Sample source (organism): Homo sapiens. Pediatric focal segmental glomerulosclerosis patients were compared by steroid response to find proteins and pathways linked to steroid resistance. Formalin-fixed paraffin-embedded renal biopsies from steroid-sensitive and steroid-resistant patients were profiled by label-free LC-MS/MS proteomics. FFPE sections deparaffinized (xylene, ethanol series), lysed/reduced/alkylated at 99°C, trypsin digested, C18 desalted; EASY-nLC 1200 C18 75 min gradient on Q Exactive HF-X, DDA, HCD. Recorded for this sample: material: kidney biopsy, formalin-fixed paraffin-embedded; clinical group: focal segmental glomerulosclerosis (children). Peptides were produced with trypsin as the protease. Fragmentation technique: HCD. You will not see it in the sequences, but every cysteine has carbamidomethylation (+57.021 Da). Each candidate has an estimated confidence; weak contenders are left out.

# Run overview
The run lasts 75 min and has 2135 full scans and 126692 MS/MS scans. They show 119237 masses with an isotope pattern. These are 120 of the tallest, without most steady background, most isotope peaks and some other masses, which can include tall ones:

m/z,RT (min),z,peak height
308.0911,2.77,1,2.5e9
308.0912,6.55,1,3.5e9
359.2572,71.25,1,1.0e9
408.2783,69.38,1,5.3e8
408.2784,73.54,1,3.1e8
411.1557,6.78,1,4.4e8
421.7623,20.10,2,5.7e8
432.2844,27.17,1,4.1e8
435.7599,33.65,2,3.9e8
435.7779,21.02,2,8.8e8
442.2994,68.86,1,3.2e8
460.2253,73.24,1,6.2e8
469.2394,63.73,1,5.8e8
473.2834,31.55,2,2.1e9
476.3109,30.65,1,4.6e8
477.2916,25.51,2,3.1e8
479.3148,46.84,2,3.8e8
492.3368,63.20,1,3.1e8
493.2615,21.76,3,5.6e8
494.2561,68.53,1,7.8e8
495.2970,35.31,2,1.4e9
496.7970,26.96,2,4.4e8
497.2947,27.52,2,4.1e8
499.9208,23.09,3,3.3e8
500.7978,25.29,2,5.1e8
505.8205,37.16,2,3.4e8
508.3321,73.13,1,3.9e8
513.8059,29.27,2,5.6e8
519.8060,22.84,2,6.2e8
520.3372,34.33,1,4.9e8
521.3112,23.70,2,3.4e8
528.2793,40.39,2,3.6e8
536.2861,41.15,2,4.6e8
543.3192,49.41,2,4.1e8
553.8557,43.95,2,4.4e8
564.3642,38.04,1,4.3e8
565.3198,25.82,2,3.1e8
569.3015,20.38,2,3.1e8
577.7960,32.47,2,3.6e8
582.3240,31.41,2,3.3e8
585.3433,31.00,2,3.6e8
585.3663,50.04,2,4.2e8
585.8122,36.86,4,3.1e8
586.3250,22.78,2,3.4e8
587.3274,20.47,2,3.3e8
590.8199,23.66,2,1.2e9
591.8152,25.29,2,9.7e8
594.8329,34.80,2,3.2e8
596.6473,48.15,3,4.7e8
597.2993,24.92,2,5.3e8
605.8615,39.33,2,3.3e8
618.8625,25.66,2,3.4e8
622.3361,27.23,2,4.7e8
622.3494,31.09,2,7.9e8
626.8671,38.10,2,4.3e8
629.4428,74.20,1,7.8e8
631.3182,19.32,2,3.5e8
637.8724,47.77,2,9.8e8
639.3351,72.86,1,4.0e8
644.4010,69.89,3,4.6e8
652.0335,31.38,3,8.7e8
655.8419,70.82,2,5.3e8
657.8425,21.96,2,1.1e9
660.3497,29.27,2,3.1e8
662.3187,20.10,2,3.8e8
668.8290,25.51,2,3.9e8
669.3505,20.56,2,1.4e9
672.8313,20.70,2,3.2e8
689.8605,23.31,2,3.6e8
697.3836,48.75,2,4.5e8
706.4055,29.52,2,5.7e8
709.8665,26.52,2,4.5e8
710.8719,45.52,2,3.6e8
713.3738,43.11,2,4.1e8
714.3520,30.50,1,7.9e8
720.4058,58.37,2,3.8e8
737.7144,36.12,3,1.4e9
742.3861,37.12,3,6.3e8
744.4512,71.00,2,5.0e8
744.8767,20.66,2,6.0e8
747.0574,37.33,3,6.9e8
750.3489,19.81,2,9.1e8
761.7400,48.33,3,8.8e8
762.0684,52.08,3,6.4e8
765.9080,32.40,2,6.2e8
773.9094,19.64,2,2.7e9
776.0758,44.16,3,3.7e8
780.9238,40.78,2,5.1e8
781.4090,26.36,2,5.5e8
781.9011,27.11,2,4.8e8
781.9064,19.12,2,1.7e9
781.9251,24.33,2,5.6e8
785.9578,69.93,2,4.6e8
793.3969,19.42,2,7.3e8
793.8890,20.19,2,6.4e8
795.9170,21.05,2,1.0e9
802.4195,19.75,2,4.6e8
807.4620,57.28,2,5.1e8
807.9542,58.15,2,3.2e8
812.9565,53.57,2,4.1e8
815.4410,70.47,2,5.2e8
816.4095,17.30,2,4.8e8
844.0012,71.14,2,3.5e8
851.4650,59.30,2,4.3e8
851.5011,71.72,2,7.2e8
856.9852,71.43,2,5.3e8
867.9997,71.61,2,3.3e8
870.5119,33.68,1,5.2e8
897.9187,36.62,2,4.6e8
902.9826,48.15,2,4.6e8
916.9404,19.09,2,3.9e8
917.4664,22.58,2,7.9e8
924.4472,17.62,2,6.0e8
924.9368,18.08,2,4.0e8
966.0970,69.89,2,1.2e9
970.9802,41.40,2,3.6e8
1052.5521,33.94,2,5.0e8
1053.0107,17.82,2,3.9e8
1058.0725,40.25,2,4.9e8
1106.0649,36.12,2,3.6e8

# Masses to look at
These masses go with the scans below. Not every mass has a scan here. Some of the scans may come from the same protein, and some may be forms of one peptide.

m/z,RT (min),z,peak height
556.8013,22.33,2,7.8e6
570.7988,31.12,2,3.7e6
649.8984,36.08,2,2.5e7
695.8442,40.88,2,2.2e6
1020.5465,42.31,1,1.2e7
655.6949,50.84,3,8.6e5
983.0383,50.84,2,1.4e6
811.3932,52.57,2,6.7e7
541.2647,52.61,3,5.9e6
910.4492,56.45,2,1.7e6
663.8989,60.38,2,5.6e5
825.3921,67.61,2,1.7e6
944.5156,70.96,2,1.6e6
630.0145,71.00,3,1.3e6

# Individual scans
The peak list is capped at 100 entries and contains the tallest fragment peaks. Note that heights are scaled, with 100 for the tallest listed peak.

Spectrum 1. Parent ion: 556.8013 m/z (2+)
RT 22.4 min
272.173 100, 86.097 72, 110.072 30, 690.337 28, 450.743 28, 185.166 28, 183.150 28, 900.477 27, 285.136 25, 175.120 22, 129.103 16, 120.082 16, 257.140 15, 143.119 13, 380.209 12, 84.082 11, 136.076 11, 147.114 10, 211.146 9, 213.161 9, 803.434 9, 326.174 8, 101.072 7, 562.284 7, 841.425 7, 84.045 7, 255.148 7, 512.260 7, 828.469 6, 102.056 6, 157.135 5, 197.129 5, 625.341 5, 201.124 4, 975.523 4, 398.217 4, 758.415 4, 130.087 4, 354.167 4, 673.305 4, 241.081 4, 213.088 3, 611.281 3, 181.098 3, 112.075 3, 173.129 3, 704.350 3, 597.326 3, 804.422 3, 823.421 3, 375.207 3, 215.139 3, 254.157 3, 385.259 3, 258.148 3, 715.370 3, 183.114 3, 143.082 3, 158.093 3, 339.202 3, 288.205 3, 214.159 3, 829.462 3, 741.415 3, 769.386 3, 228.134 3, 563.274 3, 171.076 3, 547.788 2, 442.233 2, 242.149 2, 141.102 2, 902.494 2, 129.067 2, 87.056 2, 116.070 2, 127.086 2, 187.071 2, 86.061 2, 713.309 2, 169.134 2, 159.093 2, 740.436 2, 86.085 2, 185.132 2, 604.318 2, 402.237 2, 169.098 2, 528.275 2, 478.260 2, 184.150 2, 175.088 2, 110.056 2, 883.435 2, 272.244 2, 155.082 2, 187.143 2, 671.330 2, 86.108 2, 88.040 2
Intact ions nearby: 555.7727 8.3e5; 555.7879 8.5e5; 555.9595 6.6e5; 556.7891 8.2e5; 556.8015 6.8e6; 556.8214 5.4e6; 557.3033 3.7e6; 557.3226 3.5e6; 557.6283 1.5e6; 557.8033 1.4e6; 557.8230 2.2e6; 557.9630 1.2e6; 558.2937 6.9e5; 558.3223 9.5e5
Proposed peptides: {"HFLNITDPR": "99%"}
Fragment annotation: 272.173 y2+, 86.097 immonium L/I, 110.072 immonium H, 285.136 b2+, 175.120 y1+, 120.082 immonium F, 257.140 a2+, 380.209 b3-H2O+, 841.425 b7+, 255.148 y2-NH3+, 512.260 b4+, 828.469 y7+, 197.129 internal IT-H2O, 625.341 b5+, 975.523 y8+, 398.217 b3+, 213.088 internal DP, 823.421 b7-H2O+, 215.139 internal IT, 715.370 y6+, 158.093 y1-NH3+, 228.134 internal LN, 547.788 precursor-H2O++, 87.056 immonium N, 187.143 internal IT-CO, 88.040 immonium D

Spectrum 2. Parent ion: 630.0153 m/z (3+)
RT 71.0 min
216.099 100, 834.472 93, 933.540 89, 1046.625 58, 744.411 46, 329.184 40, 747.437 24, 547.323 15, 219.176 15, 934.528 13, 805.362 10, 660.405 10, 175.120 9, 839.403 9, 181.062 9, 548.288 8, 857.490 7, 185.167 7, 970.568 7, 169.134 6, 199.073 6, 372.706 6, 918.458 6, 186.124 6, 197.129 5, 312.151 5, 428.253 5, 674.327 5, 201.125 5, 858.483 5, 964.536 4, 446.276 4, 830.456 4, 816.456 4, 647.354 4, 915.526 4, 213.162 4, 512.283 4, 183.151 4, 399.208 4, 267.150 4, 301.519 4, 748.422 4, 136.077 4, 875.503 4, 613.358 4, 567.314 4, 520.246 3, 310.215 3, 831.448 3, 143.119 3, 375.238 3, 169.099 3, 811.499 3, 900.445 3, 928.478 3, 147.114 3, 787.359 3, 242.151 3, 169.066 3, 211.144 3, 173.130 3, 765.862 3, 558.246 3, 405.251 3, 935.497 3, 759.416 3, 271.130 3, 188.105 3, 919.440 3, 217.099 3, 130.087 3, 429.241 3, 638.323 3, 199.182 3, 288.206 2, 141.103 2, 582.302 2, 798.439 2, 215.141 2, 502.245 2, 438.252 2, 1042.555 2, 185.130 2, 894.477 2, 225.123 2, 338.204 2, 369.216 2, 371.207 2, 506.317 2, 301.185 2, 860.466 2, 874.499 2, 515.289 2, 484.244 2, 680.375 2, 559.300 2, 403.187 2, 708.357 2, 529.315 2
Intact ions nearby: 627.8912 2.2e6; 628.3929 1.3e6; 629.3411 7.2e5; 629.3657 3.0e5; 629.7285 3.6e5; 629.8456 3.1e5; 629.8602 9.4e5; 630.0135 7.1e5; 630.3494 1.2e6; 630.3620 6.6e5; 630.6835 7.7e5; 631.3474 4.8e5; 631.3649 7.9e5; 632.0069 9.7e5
Proposed peptides: {"ITM[+15.9949]SAPGMILLPVIMER": "95%"}
Fragment annotation: 744.411 y6+, 805.362 b8+, 175.120 y1+, 548.288 y4+, 857.490 y7+, 970.568 y8+, 372.706 y6++, 918.458 b9+, 197.129 b2-H2O+, 674.327 b7+, 647.354 y5+, 520.246 b5+, 900.445 b9-H2O+, 787.359 b8-H2O+, 429.241 y7++, 215.141 b2+

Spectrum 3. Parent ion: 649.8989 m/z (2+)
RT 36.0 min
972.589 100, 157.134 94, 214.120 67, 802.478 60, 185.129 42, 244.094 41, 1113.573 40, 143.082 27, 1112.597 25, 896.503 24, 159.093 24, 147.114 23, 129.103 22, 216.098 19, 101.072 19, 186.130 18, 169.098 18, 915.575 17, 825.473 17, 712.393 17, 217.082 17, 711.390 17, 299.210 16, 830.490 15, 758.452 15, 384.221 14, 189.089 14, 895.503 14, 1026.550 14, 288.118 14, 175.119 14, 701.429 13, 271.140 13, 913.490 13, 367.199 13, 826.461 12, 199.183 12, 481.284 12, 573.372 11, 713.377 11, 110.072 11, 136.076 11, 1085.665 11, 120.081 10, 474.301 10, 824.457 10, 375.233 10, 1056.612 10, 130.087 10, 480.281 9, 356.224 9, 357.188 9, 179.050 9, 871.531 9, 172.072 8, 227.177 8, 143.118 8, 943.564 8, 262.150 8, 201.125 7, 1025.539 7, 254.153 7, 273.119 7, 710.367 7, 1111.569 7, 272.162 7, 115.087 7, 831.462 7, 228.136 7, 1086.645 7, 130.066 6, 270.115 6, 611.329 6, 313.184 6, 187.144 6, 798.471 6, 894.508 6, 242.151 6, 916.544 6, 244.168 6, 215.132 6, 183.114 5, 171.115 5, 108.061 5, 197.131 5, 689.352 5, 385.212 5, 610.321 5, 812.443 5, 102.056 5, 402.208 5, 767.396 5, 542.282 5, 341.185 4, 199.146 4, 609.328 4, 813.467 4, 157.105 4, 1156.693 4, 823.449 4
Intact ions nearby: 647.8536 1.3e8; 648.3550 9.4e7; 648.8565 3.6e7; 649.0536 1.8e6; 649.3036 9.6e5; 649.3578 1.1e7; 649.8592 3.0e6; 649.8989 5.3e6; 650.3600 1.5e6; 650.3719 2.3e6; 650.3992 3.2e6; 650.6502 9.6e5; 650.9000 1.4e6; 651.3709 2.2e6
Proposed peptides: {"AAAIGITQVVISR": "99%"}
Fragment annotation: 972.589 y9+, 214.120 b3+, 802.478 y7+, 143.082 b2+, 101.072 immonium Q, 915.575 y8+, 825.473 b9+, 384.221 b5+, 175.119 y1+, 701.429 y6+, 573.372 y5+, 1085.665 y10+, 474.301 y4+, 375.233 y3+, 262.150 y2+, 272.162 internal GIT, 115.087 a2+, 313.184 internal AAIG, 242.151 internal AIG, 1156.693 y11+

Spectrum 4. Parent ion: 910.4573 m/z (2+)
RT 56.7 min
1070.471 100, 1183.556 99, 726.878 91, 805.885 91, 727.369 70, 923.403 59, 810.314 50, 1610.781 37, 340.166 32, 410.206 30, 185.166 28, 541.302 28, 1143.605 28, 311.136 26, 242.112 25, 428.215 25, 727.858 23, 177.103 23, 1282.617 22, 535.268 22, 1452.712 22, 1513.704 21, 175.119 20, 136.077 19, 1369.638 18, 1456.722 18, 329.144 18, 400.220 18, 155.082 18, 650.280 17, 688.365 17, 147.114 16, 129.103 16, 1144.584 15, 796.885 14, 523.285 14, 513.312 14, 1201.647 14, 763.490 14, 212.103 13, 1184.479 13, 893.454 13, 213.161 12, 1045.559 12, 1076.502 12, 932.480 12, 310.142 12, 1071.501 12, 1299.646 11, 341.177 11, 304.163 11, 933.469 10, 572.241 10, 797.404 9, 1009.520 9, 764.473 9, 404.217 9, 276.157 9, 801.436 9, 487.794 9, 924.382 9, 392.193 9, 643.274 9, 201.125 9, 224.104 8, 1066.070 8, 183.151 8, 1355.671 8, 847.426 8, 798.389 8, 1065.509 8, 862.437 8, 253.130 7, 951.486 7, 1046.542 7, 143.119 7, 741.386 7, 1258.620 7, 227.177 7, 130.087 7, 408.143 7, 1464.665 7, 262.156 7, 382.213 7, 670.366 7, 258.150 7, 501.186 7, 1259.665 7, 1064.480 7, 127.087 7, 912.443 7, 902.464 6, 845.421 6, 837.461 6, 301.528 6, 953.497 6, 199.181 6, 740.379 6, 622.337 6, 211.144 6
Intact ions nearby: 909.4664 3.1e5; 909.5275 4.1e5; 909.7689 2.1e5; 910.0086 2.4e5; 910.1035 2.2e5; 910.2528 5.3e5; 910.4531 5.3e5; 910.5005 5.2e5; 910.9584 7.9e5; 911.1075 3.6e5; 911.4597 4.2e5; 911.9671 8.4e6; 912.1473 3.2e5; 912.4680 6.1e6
Proposed peptides: not identified

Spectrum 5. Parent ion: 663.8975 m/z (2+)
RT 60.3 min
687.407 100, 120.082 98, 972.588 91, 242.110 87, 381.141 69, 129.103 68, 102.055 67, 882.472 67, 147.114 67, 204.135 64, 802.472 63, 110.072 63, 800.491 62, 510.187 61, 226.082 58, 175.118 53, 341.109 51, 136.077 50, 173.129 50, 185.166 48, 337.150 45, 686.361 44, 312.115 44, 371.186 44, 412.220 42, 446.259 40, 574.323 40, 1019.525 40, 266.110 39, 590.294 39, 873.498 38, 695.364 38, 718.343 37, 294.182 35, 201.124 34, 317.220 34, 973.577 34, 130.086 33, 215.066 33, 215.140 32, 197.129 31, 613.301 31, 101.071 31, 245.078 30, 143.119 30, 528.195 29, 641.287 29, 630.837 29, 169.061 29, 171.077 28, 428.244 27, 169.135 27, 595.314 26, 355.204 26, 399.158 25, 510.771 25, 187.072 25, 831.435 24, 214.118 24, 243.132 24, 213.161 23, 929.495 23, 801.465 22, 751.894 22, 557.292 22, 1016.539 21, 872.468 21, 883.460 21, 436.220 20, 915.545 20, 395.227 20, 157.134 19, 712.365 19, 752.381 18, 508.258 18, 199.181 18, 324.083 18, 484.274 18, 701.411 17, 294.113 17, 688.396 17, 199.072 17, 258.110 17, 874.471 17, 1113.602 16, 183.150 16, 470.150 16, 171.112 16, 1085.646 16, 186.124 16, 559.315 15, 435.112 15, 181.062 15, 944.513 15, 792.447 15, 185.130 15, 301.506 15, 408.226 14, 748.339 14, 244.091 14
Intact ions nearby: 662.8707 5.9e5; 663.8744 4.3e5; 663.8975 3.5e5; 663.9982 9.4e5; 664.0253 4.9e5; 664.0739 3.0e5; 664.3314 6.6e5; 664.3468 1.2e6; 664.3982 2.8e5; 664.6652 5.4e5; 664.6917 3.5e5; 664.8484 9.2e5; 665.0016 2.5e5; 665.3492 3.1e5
Proposed peptides: {"[+27.9949]-AAAIGITQVVISR": "40%"}
Fragment annotation: 972.588 y9+, 242.110 b3+, 802.472 y7+, 175.118 y1+, 412.220 b5+, 101.071 immonium Q, 171.077 b2+, 355.204 b4+, 214.118 a3+, 915.545 y8+, 1085.646 y10+

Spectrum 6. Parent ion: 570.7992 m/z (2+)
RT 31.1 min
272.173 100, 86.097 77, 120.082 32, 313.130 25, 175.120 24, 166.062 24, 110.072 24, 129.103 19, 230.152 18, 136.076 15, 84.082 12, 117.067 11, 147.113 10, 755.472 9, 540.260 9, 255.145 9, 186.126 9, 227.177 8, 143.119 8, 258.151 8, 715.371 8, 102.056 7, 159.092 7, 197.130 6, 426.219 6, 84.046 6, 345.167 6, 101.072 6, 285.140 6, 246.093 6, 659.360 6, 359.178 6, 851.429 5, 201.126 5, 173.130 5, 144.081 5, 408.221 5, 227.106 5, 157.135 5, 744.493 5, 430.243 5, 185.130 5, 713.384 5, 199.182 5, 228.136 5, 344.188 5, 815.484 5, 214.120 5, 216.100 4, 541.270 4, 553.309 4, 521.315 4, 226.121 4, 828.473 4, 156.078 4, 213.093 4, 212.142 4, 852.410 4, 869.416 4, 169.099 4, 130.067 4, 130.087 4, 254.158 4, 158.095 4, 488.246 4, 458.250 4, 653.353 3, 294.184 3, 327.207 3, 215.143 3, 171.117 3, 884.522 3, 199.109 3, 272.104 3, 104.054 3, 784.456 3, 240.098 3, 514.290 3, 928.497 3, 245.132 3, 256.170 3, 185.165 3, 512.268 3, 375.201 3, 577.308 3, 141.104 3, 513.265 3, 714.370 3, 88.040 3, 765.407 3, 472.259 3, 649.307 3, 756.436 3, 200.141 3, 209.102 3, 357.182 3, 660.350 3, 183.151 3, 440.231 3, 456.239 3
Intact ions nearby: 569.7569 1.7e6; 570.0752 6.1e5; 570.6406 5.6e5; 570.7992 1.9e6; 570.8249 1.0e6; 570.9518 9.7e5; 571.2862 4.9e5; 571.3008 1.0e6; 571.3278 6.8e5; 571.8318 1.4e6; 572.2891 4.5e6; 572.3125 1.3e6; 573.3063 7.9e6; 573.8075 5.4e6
Compared with scan 1, this peptide measures about 28.00 Da heavier. Shared peaks include scan 1's y1+, y2+, y6+ and y7+. Moved by the same mass: scan 1's b2+ to 313.130, b3+ to 426.219, b4+ to 540.260, b7+ to 869.416.
Proposed peptides: {"[+27.9949]-HFLNITDPR": "85%"}
Fragment annotation: 272.173 y2+, 86.097 immonium L/I, 120.082 immonium F, 313.130 b2+, 175.120 y1+, 166.062 b1+, 110.072 immonium H, 540.260 b4+, 255.145 y2-NH3+, 715.371 y6+, 426.219 b3+, 285.140 a2+, 228.136 internal LN, 828.473 y7+, 869.416 b7+, 158.095 y1-NH3+, 488.246 y4+, 653.353 b5+, 88.040 immonium D, 200.141 internal LN-CO

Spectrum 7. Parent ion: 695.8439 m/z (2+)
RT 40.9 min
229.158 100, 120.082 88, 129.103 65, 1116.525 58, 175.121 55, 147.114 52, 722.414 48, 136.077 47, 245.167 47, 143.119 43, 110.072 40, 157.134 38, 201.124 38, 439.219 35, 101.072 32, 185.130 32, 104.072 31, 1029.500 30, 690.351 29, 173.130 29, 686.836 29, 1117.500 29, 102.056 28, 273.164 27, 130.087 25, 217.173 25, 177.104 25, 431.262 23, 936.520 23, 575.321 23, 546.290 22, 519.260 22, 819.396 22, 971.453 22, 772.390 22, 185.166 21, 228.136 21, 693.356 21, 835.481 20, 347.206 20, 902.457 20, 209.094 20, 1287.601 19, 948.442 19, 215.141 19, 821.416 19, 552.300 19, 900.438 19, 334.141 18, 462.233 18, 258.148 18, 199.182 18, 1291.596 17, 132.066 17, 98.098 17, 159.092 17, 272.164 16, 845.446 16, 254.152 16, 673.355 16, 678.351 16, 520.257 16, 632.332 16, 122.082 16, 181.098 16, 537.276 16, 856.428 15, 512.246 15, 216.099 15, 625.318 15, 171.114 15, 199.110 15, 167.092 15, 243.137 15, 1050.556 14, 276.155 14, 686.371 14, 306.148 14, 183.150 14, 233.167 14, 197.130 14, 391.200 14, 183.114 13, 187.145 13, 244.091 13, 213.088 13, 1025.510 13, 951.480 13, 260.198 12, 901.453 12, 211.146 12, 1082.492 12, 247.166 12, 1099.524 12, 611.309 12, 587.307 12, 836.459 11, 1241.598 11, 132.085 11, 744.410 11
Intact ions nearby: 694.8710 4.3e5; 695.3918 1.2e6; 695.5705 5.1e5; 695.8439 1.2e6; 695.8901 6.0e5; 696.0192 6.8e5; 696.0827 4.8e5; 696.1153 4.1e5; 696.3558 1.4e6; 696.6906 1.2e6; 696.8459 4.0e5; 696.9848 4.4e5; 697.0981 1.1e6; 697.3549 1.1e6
Proposed peptides: {"VTELEEDLDTAR": "90%"}
Fragment annotation: 175.121 y1+, 201.124 b2+, 690.351 y6+, 173.130 a2+, 686.836 precursor-H2O++, 102.056 immonium E, 575.321 y5+, 819.396 y7+, 347.206 y3+, 948.442 y8+, 462.233 y4+, 1291.596 y11+, 183.114 b2-H2O+

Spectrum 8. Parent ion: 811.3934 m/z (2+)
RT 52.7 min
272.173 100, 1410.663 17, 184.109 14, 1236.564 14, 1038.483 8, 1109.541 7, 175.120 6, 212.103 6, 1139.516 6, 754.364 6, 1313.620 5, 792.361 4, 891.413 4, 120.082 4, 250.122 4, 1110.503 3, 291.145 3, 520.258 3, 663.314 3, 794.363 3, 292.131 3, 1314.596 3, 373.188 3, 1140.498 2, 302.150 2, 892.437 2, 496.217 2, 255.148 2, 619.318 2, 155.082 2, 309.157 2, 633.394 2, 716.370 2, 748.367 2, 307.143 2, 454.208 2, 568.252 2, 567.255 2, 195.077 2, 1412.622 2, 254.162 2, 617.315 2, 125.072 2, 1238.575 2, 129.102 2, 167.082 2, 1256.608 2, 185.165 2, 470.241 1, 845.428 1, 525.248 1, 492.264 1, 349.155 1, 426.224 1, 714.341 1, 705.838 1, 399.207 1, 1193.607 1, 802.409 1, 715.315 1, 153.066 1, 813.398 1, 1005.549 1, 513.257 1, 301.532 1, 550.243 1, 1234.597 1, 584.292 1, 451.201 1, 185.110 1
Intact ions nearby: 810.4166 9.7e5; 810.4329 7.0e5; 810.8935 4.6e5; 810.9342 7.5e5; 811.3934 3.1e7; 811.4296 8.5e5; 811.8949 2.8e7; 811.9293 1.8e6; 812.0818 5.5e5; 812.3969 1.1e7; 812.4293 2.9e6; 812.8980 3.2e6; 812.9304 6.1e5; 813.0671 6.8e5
Proposed peptides: {"NPPGFAFVEFEDPR": "99%"}
Fragment annotation: 272.173 y2+, 1410.663 y12+, 184.109 a2+, 1038.483 y8+, 1109.541 y9+, 175.120 y1+, 212.103 b2+, 754.364 y13++, 1313.620 y11+, 792.361 y6+, 891.413 y7+, 120.082 immonium F, 291.145 b3-H2O+, 520.258 internal PGFAF, 663.314 y5+, 292.131 b3-NH3+, 373.188 internal PGFA, 302.150 internal PGF, 496.217 b5-NH3+, 255.148 y2-NH3+, 155.082 internal PG, 309.157 b3+, 567.255 b6-NH3+, 195.077 b2-NH3+, 254.162 y2-H2O+, 617.315 internal PPGFAF, 1238.575 y10-H2O+, 1256.608 y10+, 470.241 internal PPGFA, 349.155 b4-NH3+, 705.838 y12++, 399.207 internal PPGF, 813.398 b8-NH3+, 584.292 b6+

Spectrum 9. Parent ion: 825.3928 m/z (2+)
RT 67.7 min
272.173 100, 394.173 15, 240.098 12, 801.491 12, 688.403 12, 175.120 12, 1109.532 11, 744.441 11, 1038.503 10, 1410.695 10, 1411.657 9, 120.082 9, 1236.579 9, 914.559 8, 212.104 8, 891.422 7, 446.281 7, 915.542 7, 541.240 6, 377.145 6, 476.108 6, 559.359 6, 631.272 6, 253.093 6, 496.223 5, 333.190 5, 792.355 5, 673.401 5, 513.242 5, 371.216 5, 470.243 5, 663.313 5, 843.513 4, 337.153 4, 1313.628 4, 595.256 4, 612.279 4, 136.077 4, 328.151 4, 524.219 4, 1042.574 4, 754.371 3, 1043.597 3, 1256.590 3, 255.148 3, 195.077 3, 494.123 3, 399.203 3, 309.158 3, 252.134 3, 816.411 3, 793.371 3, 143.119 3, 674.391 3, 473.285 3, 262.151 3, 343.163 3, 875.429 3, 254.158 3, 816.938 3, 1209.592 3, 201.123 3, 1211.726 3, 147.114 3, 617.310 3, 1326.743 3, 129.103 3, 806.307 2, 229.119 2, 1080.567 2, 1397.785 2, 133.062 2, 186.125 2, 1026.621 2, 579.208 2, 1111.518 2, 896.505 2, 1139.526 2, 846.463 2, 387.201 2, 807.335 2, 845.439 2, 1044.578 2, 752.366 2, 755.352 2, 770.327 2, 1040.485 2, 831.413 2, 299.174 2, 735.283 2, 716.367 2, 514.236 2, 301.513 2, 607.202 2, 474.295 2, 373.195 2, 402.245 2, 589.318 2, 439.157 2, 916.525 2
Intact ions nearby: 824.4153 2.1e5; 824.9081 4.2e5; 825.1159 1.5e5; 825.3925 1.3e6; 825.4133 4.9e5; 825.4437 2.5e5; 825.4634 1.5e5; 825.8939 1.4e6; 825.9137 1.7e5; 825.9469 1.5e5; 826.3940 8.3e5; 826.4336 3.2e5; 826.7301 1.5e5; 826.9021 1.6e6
Relative to scan 8, this peptide measures about 28.00 Da heavier. Shared peaks include scan 8's y5+, y6+, y7+, y8+, y9+, y10+, y11+ and y13++. Moved by the same mass: scan 8's b2+ to 240.098, b3+ to 337.153, b6+ to 612.279.
Proposed peptides: {"[+27.9949]-NPPGFAFVEFEDPR": "90%"}
Fragment annotation: 272.173 y2+, 394.173 b4+, 240.098 b2+, 175.120 y1+, 1109.532 y9+, 1038.503 y8+, 1410.695 y12+, 120.082 immonium F, 212.104 a2+, 891.422 y7+, 541.240 b5+, 377.145 b4-NH3+, 792.355 y6+, 470.243 internal PPGFA, 663.313 y5+, 337.153 b3+, 1313.628 y11+, 595.256 b6-NH3+, 612.279 b6+, 524.219 b5-NH3+, 754.371 y13++, 1256.590 y10+, 255.148 y2-NH3+, 399.203 internal PPGF, 309.158 a3+, 252.134 internal PPG, 201.123 internal VE-CO, 617.310 internal PPGFAF, 229.119 internal VE, 387.201 y3+

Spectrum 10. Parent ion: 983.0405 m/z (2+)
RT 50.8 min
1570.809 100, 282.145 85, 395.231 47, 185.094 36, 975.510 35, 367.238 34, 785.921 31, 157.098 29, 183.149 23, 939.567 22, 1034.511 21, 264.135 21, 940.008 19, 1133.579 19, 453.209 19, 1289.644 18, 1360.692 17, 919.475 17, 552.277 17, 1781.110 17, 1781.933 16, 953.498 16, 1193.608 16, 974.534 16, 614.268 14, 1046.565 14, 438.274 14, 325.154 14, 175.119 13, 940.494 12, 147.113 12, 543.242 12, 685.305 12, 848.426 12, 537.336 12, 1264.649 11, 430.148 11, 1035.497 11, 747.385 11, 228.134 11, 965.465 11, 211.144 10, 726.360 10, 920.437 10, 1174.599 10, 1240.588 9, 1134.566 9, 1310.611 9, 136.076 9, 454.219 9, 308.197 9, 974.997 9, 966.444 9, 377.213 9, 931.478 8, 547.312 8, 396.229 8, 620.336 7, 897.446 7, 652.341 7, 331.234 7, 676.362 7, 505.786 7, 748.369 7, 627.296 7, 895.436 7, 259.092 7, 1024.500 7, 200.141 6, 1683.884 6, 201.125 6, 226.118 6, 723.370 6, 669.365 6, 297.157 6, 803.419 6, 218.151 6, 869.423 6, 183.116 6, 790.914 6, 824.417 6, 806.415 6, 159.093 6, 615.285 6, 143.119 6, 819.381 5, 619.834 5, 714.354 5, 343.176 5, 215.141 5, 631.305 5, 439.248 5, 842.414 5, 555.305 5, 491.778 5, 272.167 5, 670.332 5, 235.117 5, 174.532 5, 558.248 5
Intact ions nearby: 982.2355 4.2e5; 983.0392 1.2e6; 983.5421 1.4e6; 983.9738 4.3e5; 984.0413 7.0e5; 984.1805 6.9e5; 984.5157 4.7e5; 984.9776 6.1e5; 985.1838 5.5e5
Proposed peptides: {"SPPIPLAK[+27.9949]VDATAETDLAK": "90%"}
Fragment annotation: 1570.809 y15+, 282.145 b3+, 395.231 b4+, 185.094 b2+, 367.238 a4+, 785.921 y15++, 157.098 a2+, 183.149 internal PI-CO, 1034.511 y10+, 264.135 b3-H2O+, 1133.579 y11+, 1289.644 y12+, 1360.692 y13+, 919.475 y9+, 974.534 precursor-NH3++, 438.274 internal PLAK[+27.9949], 147.113 y1+, 848.426 y8+, 747.385 y7+, 228.134 internal AK[+27.9949], 211.144 internal PI, 308.197 internal PPI, 377.213 b4-H2O+, 547.312 y5+, 331.234 y3+, 676.362 y6+, 200.141 y2-H2O+, 1683.884 y16+, 201.125 y2-NH3+, 218.151 y2+

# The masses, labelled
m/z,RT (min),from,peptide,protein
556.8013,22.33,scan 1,HFLNITDPR,SFXN2
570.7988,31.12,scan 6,[+27.9949]-HFLNITDPR,SFXN2
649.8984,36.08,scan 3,AAAIGITQVVISR,SFXN2
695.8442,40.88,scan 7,VTELEEDLDTAR,PPFIA1
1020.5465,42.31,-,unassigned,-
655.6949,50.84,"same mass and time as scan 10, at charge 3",SPPIPLAK[+27.9949]VDATAETDLAK,PDIA4
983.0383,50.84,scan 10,SPPIPLAK[+27.9949]VDATAETDLAK,PDIA4
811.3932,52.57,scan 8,NPPGFAFVEFEDPR,SRSF3 (or a close relative)
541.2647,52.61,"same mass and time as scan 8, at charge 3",NPPGFAFVEFEDPR,SRSF3 (or a close relative)
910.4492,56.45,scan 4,unassigned,-
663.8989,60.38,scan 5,[+27.9949]-AAAIGITQVVISR (only a guess),"SFXN2, if the peptide is right"
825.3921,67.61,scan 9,[+27.9949]-NPPGFAFVEFEDPR,SRSF3 (or a close relative)
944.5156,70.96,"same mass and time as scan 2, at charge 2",ITM[+15.9949]SAPGMILLPVIMER,SFXN2
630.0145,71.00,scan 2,ITM[+15.9949]SAPGMILLPVIMER,SFXN2

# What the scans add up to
- Scans 1, 2, 3 and 6: 3 peptides of Sideroflexin-2 (SFXN2, Q96NB2). These scans cover residues 26-34 and 220-249 of its 322 residues. Scan 5 may belong here too.